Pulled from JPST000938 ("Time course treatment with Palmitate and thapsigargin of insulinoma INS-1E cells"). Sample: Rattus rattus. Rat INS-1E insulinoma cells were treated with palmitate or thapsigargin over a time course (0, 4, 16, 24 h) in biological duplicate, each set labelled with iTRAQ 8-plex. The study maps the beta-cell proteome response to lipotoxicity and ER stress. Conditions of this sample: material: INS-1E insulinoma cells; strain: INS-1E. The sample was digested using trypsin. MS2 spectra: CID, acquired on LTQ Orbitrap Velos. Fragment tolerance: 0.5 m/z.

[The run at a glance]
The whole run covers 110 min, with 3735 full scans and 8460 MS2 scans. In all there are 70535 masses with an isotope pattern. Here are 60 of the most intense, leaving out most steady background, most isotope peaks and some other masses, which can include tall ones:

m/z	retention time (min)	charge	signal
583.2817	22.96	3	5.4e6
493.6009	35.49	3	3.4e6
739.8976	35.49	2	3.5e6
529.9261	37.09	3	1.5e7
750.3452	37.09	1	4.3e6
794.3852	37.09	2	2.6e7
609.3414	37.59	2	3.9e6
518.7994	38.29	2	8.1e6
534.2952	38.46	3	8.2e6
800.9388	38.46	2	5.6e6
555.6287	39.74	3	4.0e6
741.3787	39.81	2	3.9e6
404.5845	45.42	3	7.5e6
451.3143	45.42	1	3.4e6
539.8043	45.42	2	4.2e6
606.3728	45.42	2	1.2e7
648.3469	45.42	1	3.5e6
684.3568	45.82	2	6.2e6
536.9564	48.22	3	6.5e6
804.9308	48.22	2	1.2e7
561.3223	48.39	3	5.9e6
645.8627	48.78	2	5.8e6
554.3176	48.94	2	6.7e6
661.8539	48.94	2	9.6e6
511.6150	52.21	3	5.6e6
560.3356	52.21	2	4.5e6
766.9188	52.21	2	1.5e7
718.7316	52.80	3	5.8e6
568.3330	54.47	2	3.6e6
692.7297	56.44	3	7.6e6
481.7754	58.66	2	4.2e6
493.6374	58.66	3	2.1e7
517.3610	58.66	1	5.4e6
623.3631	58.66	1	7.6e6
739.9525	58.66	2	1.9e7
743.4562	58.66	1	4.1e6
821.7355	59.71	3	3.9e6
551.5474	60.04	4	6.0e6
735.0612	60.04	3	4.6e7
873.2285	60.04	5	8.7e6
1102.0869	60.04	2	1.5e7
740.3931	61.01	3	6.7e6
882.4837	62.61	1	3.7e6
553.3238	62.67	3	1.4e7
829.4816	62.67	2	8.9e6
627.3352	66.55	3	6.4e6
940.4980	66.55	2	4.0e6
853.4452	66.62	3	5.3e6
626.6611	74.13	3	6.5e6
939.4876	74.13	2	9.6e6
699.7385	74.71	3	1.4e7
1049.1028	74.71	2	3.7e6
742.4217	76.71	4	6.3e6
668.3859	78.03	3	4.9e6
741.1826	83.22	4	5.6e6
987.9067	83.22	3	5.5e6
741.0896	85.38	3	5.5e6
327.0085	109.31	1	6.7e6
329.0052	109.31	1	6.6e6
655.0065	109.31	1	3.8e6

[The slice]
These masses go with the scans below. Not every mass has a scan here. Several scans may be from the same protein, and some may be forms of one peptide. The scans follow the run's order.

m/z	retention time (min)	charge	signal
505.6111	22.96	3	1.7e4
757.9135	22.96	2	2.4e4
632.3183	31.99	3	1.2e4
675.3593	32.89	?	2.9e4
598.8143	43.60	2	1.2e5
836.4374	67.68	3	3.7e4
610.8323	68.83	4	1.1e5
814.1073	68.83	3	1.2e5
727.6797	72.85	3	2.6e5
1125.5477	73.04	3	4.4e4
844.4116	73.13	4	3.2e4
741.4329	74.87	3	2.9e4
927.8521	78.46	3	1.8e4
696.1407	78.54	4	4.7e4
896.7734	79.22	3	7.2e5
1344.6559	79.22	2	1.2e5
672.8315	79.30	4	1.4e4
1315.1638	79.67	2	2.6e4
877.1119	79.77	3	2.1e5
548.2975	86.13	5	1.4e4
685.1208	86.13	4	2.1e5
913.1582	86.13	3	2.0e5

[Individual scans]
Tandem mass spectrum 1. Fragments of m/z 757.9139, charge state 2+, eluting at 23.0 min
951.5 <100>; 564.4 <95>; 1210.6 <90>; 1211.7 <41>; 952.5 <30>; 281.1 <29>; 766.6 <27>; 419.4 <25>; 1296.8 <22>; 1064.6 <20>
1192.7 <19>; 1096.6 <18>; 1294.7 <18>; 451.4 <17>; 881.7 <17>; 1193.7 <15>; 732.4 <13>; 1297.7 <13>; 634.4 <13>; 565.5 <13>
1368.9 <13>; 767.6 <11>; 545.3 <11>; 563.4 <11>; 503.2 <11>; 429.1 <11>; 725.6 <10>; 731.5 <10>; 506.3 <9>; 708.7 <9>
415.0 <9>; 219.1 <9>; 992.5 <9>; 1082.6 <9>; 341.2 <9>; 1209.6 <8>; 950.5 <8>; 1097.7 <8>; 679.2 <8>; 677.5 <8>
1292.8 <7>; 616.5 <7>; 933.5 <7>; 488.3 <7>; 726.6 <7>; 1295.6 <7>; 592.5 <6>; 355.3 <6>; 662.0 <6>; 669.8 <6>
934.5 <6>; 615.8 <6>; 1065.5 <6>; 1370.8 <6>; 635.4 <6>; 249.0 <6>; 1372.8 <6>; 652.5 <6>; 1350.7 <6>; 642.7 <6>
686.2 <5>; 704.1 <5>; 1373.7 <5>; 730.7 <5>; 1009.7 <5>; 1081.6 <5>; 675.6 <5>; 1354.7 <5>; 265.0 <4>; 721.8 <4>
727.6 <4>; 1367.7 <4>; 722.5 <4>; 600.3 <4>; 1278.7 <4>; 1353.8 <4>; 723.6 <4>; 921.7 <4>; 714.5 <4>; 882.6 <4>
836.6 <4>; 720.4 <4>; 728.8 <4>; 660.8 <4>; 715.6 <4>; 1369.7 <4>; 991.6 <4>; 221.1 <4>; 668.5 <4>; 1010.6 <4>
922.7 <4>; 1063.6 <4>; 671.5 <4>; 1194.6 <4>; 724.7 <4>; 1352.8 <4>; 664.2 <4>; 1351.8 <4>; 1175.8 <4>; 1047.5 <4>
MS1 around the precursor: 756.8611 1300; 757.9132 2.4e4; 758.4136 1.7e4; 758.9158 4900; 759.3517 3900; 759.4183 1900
Match: (itraq8)-NSQDSDLK(itraq8) 99%
Source protein: Calcium dependent secretion activator 2 (Cadps2, A0A8I6GDI0, Rattus norvegicus)
Peak labels: b(1) = 419.4; y(1) = 451.4; b(2)-H2O = 488.3; b(2) = 506.3; y(2) = 564.4; y(2) 13C = 565.5; b(3)-H2O = 616.5; b(3) = 634.4; b(3) 13C = 635.4; b(4)-H2O = 731.5; b(4)-NH3 = 732.4; y(4) = 766.6; y(4) 13C = 767.6; y(5) = 881.7; y(5) 13C = 882.6; b(6)-H2O = 933.5; b(6) = 951.5; b(6) 13C = 952.5; y(6)-H2O = 991.6; y(6)-NH3 = 992.5; y(6) = 1009.7; y(6) 13C = 1010.6; b(7)-NH3 = 1047.5; b(7) = 1064.6; b(7) 13C = 1065.5; y(7) = 1096.6; y(7) 13C = 1097.7

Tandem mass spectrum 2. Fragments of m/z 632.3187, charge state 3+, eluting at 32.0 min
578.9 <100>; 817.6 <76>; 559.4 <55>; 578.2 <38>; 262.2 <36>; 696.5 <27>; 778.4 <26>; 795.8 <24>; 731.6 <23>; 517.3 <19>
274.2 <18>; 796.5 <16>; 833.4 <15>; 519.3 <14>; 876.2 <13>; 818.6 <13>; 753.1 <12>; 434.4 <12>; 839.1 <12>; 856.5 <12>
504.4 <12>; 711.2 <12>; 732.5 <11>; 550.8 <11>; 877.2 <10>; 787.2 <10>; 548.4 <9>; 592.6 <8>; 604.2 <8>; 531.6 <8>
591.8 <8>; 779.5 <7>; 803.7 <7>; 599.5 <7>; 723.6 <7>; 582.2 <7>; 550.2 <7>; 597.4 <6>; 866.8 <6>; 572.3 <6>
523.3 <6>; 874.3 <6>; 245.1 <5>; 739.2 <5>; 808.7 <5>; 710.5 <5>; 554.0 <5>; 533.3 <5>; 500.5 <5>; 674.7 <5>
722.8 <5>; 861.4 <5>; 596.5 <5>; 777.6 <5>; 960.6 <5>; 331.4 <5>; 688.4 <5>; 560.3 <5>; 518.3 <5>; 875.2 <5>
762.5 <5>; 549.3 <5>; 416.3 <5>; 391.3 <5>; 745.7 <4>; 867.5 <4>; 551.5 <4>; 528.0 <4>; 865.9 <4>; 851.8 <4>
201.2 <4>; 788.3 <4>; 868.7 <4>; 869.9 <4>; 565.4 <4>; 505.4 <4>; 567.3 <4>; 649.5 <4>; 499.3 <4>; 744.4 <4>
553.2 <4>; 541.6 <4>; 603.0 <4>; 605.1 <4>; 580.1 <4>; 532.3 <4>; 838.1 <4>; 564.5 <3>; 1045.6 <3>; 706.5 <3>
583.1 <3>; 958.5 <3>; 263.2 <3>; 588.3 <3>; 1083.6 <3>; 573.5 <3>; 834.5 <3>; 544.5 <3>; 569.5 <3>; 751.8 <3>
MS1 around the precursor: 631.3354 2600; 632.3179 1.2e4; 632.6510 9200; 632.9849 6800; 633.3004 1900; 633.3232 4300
Match: (itraq8)-ENTEQRAEEIESR 99%
Source protein: PTPRF interacting protein alpha 1 (Ppfia1, A0A0G2K3L9, Rattus norvegicus)
Peak labels: y(2) = 262.2; y(3) = 391.3; b(1) = 434.4; y(4) = 504.4; y(4) 13C = 505.4; b(2) = 548.4; y(9) 2+ = 559.4; b(7) 2+ = 567.3; b(3) = 649.5; b(9) 2+ = 696.5; y(12) 2+ = 731.6; b(10) 2+ = 753.1; y(6) = 762.5; b(4) = 778.4; b(4) 13C = 779.5; b(11) 2+ = 817.6; y(7) = 833.4; y(7) 13C = 834.5

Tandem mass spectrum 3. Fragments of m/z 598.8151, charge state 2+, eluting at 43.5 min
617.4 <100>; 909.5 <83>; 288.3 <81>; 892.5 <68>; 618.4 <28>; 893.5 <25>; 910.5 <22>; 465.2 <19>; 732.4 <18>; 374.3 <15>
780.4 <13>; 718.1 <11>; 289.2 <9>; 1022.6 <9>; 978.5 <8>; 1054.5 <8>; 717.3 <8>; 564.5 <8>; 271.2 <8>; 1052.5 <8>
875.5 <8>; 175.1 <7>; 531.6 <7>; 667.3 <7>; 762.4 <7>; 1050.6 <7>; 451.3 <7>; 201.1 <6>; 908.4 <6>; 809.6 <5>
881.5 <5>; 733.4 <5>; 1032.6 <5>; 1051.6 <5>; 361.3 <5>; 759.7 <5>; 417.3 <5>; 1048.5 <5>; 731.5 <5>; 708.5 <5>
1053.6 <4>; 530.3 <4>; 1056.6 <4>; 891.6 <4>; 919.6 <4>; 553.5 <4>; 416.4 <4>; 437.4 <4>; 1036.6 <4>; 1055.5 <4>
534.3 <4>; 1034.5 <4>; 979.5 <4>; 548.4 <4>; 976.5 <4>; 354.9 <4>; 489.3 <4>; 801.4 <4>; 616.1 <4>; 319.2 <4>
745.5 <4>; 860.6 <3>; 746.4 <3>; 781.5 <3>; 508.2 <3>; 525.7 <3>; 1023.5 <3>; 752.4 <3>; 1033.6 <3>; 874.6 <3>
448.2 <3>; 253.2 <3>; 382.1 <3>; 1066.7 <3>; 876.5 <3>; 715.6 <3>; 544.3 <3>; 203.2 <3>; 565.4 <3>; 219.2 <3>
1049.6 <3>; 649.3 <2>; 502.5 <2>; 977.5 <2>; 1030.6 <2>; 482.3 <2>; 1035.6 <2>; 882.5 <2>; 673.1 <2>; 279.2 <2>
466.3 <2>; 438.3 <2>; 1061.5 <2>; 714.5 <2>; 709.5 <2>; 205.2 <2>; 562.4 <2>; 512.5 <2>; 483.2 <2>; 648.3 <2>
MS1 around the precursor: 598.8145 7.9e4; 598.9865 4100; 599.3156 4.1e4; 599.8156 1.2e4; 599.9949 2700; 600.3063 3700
Match: (itraq8)-C(cam)DSLELR 99%
Source protein: BRCA1-associated protein (Brap, A6J1D1, Rattus norvegicus)
Peak labels: y(1) = 175.1; y(2)-NH3 = 271.2; y(2) = 288.3; y(3) = 417.3; a(1) = 437.4; b(1) = 465.2; b(1) 13C = 466.3; y(4) = 530.3; b(2)-H2O = 562.4; y(5) = 617.4; y(5) 13C = 618.4; b(3)-H2O = 649.3; b(3) = 667.3; y(6) = 732.4; y(6) 13C = 733.4; b(4)-H2O = 762.4; b(4) = 780.4; b(4) 13C = 781.5; b(5) = 909.5; b(5) 13C = 910.5; b(6) = 1022.6; b(6) 13C = 1023.5

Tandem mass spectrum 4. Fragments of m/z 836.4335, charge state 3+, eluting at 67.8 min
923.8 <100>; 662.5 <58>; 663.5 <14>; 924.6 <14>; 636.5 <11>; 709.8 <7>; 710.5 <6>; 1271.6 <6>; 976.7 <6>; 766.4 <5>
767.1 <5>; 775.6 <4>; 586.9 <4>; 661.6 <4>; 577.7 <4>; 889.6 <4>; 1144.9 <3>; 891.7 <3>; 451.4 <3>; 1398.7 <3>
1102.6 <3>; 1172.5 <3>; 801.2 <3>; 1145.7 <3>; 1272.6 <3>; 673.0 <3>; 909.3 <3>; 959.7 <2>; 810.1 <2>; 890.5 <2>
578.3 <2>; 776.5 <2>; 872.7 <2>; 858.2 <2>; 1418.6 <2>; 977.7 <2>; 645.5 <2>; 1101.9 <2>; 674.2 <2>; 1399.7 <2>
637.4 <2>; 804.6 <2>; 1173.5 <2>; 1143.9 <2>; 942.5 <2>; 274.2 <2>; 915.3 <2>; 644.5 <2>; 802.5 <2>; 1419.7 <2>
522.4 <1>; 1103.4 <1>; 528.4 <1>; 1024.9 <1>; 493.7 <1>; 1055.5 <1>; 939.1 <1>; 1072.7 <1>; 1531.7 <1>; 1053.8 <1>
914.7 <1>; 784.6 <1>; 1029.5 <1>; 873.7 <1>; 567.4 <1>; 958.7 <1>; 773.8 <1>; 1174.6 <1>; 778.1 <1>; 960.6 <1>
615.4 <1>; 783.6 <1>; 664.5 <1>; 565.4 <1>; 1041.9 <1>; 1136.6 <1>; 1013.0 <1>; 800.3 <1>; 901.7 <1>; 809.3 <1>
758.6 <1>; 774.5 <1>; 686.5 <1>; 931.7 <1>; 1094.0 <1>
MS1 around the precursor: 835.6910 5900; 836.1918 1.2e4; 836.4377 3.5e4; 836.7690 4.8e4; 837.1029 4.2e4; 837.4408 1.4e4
Match: (itraq8)-EM(ox)EEM(ox)SVVFISNLPNK(itraq8) 99%
Source protein: Zinc finger protein 638 (Zfp638, A0ABK0LYF2, Rattus norvegicus)
Peak labels: y(1) = 451.4; b(8) 2+ = 636.5; y(3) = 662.5; y(3) 13C = 663.5; b(9) 2+ = 709.8; b(3) = 710.5; b(10) 2+ = 766.4; y(4) = 775.6; y(4) 13C = 776.5; b(11) 2+ = 810.1; y(5) = 889.6; b(13) 2+ = 923.8; y(6)-NH3 = 959.7; y(6)-NH3 13C = 960.6; y(6) = 976.7; y(6) 13C = 977.7; b(7) = 1172.5; b(7) 13C = 1173.5; b(8) = 1271.6; b(8) 13C = 1272.6; b(9) = 1418.6; b(9) 13C = 1419.7

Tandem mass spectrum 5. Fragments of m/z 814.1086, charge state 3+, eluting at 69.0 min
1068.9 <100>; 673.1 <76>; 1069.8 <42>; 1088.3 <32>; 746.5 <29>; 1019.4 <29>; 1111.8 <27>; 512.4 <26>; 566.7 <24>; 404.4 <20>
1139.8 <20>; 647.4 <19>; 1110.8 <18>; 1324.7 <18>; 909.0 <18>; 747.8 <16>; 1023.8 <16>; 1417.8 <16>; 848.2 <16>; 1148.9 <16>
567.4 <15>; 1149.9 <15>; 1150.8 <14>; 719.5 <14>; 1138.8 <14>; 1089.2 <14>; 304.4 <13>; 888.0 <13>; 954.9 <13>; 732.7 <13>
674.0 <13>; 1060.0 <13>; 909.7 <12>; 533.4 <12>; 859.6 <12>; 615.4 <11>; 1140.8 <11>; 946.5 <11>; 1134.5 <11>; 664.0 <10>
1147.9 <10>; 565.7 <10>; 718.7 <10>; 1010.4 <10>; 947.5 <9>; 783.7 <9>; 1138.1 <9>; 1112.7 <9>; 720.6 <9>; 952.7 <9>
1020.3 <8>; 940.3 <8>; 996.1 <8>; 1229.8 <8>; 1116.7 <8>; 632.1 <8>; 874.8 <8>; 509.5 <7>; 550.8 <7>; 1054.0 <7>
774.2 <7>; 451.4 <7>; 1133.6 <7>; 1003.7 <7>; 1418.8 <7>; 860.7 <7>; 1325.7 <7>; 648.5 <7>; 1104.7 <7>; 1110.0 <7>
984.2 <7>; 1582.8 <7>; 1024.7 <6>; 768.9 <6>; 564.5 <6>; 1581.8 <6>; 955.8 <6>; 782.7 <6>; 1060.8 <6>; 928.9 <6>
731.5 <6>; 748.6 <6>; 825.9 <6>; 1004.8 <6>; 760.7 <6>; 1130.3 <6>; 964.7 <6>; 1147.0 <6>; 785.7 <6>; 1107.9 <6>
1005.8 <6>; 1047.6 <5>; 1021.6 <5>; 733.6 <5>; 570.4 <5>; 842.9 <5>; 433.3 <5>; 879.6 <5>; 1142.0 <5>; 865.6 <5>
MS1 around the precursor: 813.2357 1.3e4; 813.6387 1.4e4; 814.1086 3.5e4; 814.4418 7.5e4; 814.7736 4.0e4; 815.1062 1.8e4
Match: (itraq8)-VENVLSGLGEDASK(itraq8)EER 99%
Source protein: Shroom family member 3 (Shroom3, A0ABK0LXV9, Rattus norvegicus)
Peak labels: y(2) = 304.4; b(1) = 404.4; y(6) 2+ = 512.4; b(2) = 533.4; b(3) = 647.4; b(3) 13C = 648.5; y(10) 2+ = 719.5; b(4) = 746.5; y(13) 2+ = 848.2; b(5) = 859.6; b(5) 13C = 860.7; y(4) = 865.6; y(5) = 952.7; y(15) 2+ = 954.9; b(7) = 1003.7; y(16) 2+ = 1019.4; y(6) = 1023.8; y(6) 13C = 1024.7; b(15) 2+ = 1068.9; b(8) = 1116.7; y(9) = 1324.7; y(9) 13C = 1325.7; b(11) = 1417.8; b(11) 13C = 1418.8; y(12) = 1581.8; y(12) 13C = 1582.8

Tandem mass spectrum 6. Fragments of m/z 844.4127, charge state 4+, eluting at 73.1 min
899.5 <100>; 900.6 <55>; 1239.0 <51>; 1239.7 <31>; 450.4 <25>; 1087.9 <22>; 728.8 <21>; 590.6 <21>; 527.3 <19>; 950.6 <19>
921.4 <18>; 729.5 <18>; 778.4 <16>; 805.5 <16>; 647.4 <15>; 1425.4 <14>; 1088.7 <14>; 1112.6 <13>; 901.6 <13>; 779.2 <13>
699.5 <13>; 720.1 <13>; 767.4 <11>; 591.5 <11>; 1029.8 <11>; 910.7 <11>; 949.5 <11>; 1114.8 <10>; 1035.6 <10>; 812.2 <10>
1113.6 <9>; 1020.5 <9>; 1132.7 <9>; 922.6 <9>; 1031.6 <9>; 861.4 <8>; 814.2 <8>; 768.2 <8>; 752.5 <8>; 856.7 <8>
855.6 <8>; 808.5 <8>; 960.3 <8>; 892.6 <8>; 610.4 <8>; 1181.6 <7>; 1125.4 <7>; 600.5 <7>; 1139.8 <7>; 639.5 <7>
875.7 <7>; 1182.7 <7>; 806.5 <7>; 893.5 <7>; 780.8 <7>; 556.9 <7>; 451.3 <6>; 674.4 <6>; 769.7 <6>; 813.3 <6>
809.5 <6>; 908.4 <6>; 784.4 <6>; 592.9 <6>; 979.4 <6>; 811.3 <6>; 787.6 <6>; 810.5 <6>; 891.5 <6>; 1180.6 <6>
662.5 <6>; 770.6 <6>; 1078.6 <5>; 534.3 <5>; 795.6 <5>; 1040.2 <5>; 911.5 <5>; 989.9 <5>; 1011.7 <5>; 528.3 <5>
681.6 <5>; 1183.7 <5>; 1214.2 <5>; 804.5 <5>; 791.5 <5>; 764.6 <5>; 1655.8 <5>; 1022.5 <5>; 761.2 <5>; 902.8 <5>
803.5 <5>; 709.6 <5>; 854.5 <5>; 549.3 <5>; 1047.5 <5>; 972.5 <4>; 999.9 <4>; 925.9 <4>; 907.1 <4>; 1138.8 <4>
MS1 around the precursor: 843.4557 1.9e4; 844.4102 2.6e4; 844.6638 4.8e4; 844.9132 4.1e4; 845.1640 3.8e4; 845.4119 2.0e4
Match: (itraq8)-NDIGTSGYSQEVVC(cam)YTLGNIPQM(ox)PSAPR 99%
Source protein: Fibronectin type III domain containing 3B (Fndc3b, A0ABK0LL52, Rattus norvegicus)
Peak labels: y(8) 2+ = 450.4; y(5) = 527.3; y(5) 13C = 528.3; b(2) = 534.3; b(3) = 647.4; y(6) = 674.4; y(13) 2+ = 699.5; b(11) 2+ = 728.8; b(12) 2+ = 778.4; y(7)-H2O = 784.4; b(5) = 805.5; b(5) 13C = 806.5; y(15) 2+ = 861.4; b(6) = 892.6; y(8) = 899.5; y(8) 13C = 900.6; y(16) 2+ = 910.7; b(7) = 949.5; b(8) = 1112.6; b(8) 13C = 1113.6; b(9)-H2O = 1181.6; b(9)-H2O 13C = 1182.7; b(20) 2+ = 1239.0

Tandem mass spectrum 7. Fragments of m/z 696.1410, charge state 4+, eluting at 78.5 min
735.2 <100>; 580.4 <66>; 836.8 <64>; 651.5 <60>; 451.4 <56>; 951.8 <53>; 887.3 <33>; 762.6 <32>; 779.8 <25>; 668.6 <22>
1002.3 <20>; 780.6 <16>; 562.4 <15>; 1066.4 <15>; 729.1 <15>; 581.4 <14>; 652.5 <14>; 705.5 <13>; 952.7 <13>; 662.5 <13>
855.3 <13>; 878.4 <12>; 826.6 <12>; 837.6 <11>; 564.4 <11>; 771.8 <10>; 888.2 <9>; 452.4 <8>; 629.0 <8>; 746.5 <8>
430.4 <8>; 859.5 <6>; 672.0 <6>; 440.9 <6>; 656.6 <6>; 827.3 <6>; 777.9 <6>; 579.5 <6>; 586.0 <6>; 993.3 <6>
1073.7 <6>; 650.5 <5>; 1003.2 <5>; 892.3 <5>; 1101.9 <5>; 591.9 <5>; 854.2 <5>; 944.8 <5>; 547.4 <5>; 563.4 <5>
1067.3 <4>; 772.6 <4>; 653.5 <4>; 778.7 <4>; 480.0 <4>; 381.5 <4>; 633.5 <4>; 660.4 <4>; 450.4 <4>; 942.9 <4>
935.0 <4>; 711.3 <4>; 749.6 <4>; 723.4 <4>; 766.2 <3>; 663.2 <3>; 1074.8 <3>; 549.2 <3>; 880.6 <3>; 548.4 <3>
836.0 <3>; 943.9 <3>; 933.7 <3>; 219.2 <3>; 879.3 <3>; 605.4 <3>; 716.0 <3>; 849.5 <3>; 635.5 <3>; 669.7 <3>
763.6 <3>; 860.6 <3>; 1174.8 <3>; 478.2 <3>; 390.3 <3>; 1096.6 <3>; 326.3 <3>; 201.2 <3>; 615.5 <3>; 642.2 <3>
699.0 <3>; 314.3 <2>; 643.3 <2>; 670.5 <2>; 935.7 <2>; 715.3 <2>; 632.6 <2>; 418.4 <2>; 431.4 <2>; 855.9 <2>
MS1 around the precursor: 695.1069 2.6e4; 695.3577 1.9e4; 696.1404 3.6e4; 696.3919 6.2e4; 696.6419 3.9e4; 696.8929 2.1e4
Match: (itraq8)-LEAQLVDLRSELTETQAEK(itraq8) 99%
Source protein: Golgi-associated PDZ and coiled-coil motif-containing protein (Gopc, A0A8I5ZTW6, Rattus norvegicus)
Peak labels: b(1) = 418.4; y(1) = 451.4; y(1) 13C = 452.4; b(2) = 547.4; y(2)-H2O = 562.4; y(2) = 580.4; y(2) 13C = 581.4; y(3) = 651.5; y(3) 13C = 652.5; b(4) = 746.5; b(11) 2+ or y(4) = 779.8; b(12) 2+ = 836.8; y(12) 2+ = 855.3; b(5) = 859.5; b(5) 13C = 860.6; y(5) = 880.6; b(13) 2+ = 887.3; b(14) 2+ = 951.8; b(15) 2+ = 1002.3; b(16) 2+ = 1066.4; b(7) = 1073.7; b(7) 13C = 1074.8

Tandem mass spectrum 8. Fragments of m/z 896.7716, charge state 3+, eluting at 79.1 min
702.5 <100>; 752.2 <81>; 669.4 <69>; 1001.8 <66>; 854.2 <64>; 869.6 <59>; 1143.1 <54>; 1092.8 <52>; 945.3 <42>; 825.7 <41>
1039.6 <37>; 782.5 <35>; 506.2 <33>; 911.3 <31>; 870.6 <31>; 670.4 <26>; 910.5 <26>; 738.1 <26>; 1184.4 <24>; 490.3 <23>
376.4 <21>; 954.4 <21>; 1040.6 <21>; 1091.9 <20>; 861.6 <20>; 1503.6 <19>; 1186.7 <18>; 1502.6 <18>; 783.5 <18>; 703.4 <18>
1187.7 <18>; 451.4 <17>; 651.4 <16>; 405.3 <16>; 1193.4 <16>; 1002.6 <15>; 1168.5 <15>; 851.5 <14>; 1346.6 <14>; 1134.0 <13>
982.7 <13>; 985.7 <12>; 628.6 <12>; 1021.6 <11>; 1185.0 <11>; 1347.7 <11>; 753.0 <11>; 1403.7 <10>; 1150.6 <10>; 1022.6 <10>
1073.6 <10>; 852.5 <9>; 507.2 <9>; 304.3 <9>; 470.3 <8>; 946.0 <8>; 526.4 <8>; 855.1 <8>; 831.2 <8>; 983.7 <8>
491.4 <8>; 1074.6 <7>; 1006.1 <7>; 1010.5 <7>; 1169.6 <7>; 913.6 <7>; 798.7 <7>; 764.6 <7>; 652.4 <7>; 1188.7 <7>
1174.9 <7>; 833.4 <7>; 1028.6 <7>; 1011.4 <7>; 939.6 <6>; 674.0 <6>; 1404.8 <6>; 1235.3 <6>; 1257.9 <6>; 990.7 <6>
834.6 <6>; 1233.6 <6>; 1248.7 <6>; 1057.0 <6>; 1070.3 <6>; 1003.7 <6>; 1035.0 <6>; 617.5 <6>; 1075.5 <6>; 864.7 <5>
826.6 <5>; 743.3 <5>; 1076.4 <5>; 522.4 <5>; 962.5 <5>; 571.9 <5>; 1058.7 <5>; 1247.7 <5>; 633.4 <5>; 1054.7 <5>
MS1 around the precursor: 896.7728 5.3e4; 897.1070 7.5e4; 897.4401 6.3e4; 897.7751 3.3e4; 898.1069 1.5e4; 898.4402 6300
Match: (itraq8)-ANPDPNC(cam)C(cam)LGVFGLSLYTTER 99%
Source protein: Transformer-2 protein homolog beta (Tra2b, P62997, Rattus norvegicus)
Peak labels: y(2) = 304.3; b(1) = 376.4; y(3) = 405.3; b(2) = 490.3; b(2) 13C = 491.4; y(4) = 506.2; y(4) 13C = 507.2; y(5)-H2O = 651.4; y(5) = 669.4; y(5) 13C = 670.4; b(10) 2+ or b(4) = 702.5; b(11) 2+ = 752.2; y(6) = 782.5; y(6) 13C = 783.5; b(12) 2+ = 825.7; y(7)-H2O = 851.5; b(13) 2+ = 854.2; y(7) = 869.6; y(7) 13C = 870.6; b(14) 2+ = 910.5; b(6) = 913.6; y(16) 2+ or b(15)-H2O 2+ = 945.3; b(15) 2+ = 954.4; y(8) = 982.7; y(8) 13C = 983.7; b(16)-H2O 2+ = 1001.8; b(16) 2+ = 1010.5; y(9)-H2O = 1021.6; y(9) = 1039.6; y(9) 13C = 1040.6; b(7) = 1073.6; b(7) 13C = 1074.6; y(10) = 1186.7; b(19) 2+ = 1193.4; b(8) = 1233.6; b(20)-H2O 2+ = 1248.7; b(20) 2+ = 1257.9; b(9) = 1346.6; b(9) 13C = 1347.7; b(10) = 1403.7; b(10) 13C = 1404.8

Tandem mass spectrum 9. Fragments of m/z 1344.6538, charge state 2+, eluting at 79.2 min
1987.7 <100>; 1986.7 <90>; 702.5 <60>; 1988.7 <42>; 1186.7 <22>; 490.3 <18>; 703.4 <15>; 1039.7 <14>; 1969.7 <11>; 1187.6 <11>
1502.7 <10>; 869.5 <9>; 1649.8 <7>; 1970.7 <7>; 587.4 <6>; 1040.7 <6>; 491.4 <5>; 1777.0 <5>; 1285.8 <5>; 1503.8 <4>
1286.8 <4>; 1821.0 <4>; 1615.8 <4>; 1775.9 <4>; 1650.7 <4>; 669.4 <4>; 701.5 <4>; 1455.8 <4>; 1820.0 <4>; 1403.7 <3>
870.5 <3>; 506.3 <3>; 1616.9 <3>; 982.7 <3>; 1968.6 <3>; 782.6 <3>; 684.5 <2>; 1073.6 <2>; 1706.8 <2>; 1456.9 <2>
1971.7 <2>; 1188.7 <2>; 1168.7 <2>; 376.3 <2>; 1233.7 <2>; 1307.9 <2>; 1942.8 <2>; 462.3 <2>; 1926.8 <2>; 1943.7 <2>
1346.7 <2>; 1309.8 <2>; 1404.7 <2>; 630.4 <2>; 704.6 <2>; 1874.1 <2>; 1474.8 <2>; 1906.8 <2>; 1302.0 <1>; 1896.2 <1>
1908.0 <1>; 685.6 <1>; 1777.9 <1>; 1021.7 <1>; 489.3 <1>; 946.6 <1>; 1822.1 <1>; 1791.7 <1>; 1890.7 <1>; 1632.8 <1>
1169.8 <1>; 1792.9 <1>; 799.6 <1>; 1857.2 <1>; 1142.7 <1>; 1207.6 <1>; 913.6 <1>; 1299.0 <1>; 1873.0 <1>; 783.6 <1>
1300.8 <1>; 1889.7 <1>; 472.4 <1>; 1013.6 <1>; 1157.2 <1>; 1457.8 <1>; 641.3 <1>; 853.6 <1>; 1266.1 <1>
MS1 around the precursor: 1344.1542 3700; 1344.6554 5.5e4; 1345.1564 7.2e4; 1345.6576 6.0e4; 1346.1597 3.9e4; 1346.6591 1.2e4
The same neutral mass as scan 8, in a different charge state and at about the same time. Shared peaks include scan 8's b(7), b(10), y(4), y(5), y(7), y(8), y(9) and y(10).
Match: (itraq8)-ANPDPNC(cam)C(cam)LGVFGLSLYTTER 99%
Source protein: Transformer-2 protein homolog beta (Tra2b, P62997, Rattus norvegicus)
Peak labels: b(2) = 490.3; b(2) 13C = 491.4; y(4) = 506.3; b(3) = 587.4; y(5) = 669.4; b(4)-H2O = 684.5; b(4) = 702.5; b(4) 13C = 703.4; y(7) = 869.5; y(7) 13C = 870.5; y(8) = 982.7; y(9) = 1039.7; y(9) 13C = 1040.7; b(7) = 1073.6; y(10)-H2O = 1168.7; y(10)-H2O 13C = 1169.8; y(10) = 1186.7; y(10) 13C = 1187.6; y(11) = 1285.8; y(11) 13C = 1286.8; b(10) = 1403.7; b(10) 13C = 1404.7; y(13) = 1455.8; y(13) 13C = 1456.9; b(11) = 1502.7; b(11) 13C = 1503.8; y(14) = 1615.8; y(14) 13C = 1616.9; b(12) = 1649.8; b(12) 13C = 1650.7; b(13) = 1706.8; y(15) = 1775.9; y(15) 13C = 1777.0; b(14) = 1820.0; b(14) 13C = 1821.0

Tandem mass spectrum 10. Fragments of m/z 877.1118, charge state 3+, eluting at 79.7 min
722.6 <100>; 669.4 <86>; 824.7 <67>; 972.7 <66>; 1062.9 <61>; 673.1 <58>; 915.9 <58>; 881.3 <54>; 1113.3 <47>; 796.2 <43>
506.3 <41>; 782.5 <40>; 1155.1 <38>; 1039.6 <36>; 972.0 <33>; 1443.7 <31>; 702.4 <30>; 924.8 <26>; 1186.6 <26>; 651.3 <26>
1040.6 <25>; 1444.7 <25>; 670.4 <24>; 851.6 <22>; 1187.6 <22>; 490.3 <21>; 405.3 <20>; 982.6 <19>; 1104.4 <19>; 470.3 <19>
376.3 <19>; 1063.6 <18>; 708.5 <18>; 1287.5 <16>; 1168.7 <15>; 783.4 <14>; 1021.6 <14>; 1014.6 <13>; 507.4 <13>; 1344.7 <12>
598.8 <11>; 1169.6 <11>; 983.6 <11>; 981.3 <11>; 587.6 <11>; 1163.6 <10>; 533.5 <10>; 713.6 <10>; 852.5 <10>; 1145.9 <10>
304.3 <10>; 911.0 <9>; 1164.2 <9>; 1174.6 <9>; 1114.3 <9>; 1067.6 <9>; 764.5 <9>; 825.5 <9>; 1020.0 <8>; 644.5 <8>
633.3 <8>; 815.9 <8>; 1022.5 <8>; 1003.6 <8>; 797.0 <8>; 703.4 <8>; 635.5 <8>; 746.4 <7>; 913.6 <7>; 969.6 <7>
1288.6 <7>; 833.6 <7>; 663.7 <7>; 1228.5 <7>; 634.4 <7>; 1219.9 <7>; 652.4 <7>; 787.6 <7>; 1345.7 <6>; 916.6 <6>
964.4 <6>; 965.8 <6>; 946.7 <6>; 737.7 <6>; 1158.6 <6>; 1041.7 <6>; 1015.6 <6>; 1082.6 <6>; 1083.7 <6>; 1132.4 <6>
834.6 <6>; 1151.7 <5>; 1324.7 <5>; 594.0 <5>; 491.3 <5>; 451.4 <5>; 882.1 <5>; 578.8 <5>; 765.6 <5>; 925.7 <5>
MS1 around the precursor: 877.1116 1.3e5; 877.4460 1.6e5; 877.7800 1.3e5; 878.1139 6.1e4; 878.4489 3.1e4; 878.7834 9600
Match: (itraq8)-ANPDPNTC(cam)LGVFGLSLYTTER 99%
Source protein: a variant or close relative of Transformer-2 protein homolog beta (Tra2b, P62997, Rattus norvegicus)
Peak labels: y(2) = 304.3; b(1) = 376.3; y(3) = 405.3; b(2) = 490.3; b(2) 13C = 491.3; y(4) = 506.3; y(4) 13C = 507.4; y(10) 2+ = 594.0; b(9) 2+ = 644.5; y(5)-H2O = 651.3; y(5) = 669.4; y(5) 13C = 670.4; b(10) 2+ = 673.1; b(4) = 702.4; b(4) 13C = 703.4; b(11)-H2O 2+ = 713.6; b(11) 2+ = 722.6; y(6)-H2O = 764.5; y(6)-H2O 13C = 765.6; y(6) = 782.5; y(6) 13C = 783.4; b(12) 2+ = 796.2; b(13) 2+ = 824.7; b(14) 2+ = 881.3; b(6) = 913.6; y(16) 2+ = 915.9; b(16)-H2O 2+ = 972.0; b(16) 2+ = 981.3; y(8) = 982.6; y(8) 13C = 983.6; b(7) = 1014.6; b(7) 13C = 1015.6; y(9) = 1039.6; y(9) 13C = 1040.6; b(17) 2+ = 1062.9; b(18) 2+ = 1113.3; b(19) 2+ = 1163.6; y(10)-H2O = 1168.7; y(10)-H2O 13C = 1169.6; b(8) = 1174.6; y(10) = 1186.6; y(10) 13C = 1187.6; b(9) = 1287.5; b(9) 13C = 1288.6; y(12)-H2O = 1324.7; b(10) = 1344.7; b(10) 13C = 1345.7; b(11) = 1443.7; b(11) 13C = 1444.7

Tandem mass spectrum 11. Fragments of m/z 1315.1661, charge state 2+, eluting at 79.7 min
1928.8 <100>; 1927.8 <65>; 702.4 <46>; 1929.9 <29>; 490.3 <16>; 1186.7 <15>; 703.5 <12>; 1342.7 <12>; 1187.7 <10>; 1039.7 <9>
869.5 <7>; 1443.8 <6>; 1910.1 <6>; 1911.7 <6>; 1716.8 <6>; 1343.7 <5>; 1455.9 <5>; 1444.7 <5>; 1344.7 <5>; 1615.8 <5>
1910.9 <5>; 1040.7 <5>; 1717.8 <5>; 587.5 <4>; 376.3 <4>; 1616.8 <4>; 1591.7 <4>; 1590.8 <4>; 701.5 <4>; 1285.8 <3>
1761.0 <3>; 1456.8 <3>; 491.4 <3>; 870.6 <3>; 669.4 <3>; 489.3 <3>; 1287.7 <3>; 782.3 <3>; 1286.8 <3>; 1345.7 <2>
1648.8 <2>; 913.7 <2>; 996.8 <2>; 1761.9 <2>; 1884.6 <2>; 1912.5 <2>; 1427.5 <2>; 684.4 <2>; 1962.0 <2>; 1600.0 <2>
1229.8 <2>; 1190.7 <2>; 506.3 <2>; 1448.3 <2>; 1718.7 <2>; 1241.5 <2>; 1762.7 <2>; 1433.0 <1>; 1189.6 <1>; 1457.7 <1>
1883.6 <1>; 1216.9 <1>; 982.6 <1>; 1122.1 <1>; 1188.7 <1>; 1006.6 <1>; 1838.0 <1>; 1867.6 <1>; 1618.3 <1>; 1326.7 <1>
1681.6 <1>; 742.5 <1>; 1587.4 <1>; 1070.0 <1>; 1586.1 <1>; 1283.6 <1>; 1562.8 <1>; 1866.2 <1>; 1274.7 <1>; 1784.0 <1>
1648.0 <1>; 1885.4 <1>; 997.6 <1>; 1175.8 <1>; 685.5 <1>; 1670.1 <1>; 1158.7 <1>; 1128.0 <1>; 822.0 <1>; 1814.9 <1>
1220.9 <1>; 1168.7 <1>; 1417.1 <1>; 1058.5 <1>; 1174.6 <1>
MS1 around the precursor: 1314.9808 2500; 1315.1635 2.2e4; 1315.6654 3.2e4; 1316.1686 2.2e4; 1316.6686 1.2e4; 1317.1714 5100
Same neutral mass as scan 10, in a different charge state and at about the same time. Shared peaks include scan 10's b(2), b(4), b(6), b(9), b(11), y(5), y(9) and y(10).
Match: (itraq8)-ANPDPNTC(cam)LGVFGLSLYTTER 99%
Source protein: a variant or close relative of Transformer-2 protein homolog beta (Tra2b, P62997, Rattus norvegicus)
Peak labels: b(1) = 376.3; y(4)-NH3 = 489.3; b(2) = 490.3; b(2) 13C = 491.4; b(3) = 587.5; y(5) = 669.4; b(4) = 702.4; b(4) 13C = 703.5; y(7) = 869.5; y(7) 13C = 870.6; b(6) = 913.7; y(9) = 1039.7; y(9) 13C = 1040.7; y(10) = 1186.7; y(10) 13C = 1187.7; y(11) = 1285.8; y(11) 13C = 1286.8; b(9) = 1287.7; y(12) = 1342.7; y(12) 13C = 1343.7; b(11) = 1443.8; b(11) 13C = 1444.7; y(13) = 1455.9; y(13) 13C = 1456.8; b(12) = 1590.8; b(12) 13C = 1591.7; y(14) = 1615.8; y(14) 13C = 1616.8; y(15) = 1716.8; y(15) 13C = 1717.8; b(14) = 1761.0; b(14) 13C = 1761.9; y(17)-H2O = 1910.1; y(17)-NH3 = 1910.9; y(17)-NH3 13C = 1911.7; y(17) = 1927.8

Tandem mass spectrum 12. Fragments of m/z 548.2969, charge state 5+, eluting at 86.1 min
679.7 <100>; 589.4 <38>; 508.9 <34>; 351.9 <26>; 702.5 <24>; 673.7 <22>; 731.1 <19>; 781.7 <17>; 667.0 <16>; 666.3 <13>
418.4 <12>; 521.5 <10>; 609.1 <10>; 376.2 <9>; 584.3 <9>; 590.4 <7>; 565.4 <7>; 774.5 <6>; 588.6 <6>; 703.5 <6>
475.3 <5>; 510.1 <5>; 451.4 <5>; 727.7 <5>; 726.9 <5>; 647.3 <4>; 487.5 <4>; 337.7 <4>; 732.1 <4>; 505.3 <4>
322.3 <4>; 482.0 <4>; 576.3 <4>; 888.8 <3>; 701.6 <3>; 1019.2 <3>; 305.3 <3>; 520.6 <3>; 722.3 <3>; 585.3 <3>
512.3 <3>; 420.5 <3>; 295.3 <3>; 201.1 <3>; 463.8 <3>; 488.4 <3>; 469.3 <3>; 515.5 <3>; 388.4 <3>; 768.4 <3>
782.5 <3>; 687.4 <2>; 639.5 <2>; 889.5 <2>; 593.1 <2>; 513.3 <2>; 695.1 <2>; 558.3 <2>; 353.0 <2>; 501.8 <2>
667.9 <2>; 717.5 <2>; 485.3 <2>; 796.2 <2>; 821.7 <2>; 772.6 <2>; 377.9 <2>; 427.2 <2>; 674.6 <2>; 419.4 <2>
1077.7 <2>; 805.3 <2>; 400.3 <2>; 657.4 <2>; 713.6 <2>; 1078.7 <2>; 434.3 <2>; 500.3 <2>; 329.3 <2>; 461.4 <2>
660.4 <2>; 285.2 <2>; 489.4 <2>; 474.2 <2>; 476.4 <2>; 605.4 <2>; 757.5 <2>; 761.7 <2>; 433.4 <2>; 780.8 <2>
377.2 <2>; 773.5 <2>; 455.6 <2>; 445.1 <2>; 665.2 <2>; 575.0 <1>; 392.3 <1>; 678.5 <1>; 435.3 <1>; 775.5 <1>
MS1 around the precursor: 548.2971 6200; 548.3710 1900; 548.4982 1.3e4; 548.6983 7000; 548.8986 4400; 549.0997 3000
Match: (itraq8)-LGNLPYDVTEDSIK(itraq8)DFFR 99%
Source protein: Eukaryotic translation initiation factor 4B (Eif4b, Q5RKG9, Rattus norvegicus)
Peak labels: y(2) = 322.3; b(4) 2+ = 351.9; b(1) = 418.4; b(1) 13C = 419.4; y(3) = 469.3; b(2) = 475.3; b(2) 13C = 476.4; y(5) 2+ = 508.9; y(10) 3+ = 521.5; y(6) 2+ = 565.4; y(4) = 584.3; y(4) 13C = 585.3; b(3) = 589.4; b(3) 13C = 590.4; y(7) 2+ = 609.1; b(9) 2+ = 639.5; y(8) 2+ = 666.3; y(14)-H2O 3+ or y(14)-NH3 3+ = 673.7; y(14) 3+ = 679.7; b(4) = 702.5; b(4) 13C = 703.5; y(9) 2+ = 731.1; y(10) 2+ = 781.7

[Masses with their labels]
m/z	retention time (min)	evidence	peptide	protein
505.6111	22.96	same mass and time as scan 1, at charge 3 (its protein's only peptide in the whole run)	(itraq8)-NSQDSDLK(itraq8)	Cadps2 (rests on one peptide)
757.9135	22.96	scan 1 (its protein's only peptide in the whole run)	(itraq8)-NSQDSDLK(itraq8)	Cadps2 (rests on one peptide)
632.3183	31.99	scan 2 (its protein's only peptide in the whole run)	(itraq8)-ENTEQRAEEIESR	Ppfia1 (rests on one peptide)
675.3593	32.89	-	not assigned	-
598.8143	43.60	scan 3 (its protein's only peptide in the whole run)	(itraq8)-C(cam)DSLELR	Brap (rests on one peptide)
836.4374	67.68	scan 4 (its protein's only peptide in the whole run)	(itraq8)-EM(ox)EEM(ox)SVVFISNLPNK(itraq8)	Zfp638 (rests on one peptide)
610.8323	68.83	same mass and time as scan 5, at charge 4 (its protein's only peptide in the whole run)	(itraq8)-VENVLSGLGEDASK(itraq8)EER	Shroom3 (rests on one peptide)
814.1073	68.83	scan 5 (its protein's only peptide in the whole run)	(itraq8)-VENVLSGLGEDASK(itraq8)EER	Shroom3 (rests on one peptide)
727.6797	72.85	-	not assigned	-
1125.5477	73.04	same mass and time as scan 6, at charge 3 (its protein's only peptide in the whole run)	(itraq8)-NDIGTSGYSQEVVC(cam)YTLGNIPQM(ox)PSAPR	Fndc3b (rests on one peptide)
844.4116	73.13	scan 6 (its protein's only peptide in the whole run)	(itraq8)-NDIGTSGYSQEVVC(cam)YTLGNIPQM(ox)PSAPR	Fndc3b (rests on one peptide)
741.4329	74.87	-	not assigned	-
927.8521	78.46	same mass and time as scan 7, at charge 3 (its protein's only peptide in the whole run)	(itraq8)-LEAQLVDLRSELTETQAEK(itraq8)	Gopc (rests on one peptide)
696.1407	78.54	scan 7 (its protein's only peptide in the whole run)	(itraq8)-LEAQLVDLRSELTETQAEK(itraq8)	Gopc (rests on one peptide)
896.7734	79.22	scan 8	(itraq8)-ANPDPNC(cam)C(cam)LGVFGLSLYTTER	Tra2b
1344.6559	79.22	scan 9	(itraq8)-ANPDPNC(cam)C(cam)LGVFGLSLYTTER	Tra2b
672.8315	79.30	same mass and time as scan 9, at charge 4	(itraq8)-ANPDPNC(cam)C(cam)LGVFGLSLYTTER	Tra2b
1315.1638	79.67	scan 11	(itraq8)-ANPDPNTC(cam)LGVFGLSLYTTER	a variant or close relative of Tra2b
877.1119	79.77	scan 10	(itraq8)-ANPDPNTC(cam)LGVFGLSLYTTER	a variant or close relative of Tra2b
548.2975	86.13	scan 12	(itraq8)-LGNLPYDVTEDSIK(itraq8)DFFR	Eif4b
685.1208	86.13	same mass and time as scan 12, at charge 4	(itraq8)-LGNLPYDVTEDSIK(itraq8)DFFR	Eif4b
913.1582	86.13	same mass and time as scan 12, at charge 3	(itraq8)-LGNLPYDVTEDSIK(itraq8)DFFR	Eif4b

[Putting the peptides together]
- Scans 8, 9, 10 and 11: 2 peptides of Transformer-2 protein homolog beta (Tra2b, P62997, Rattus norvegicus) or of its close relatives.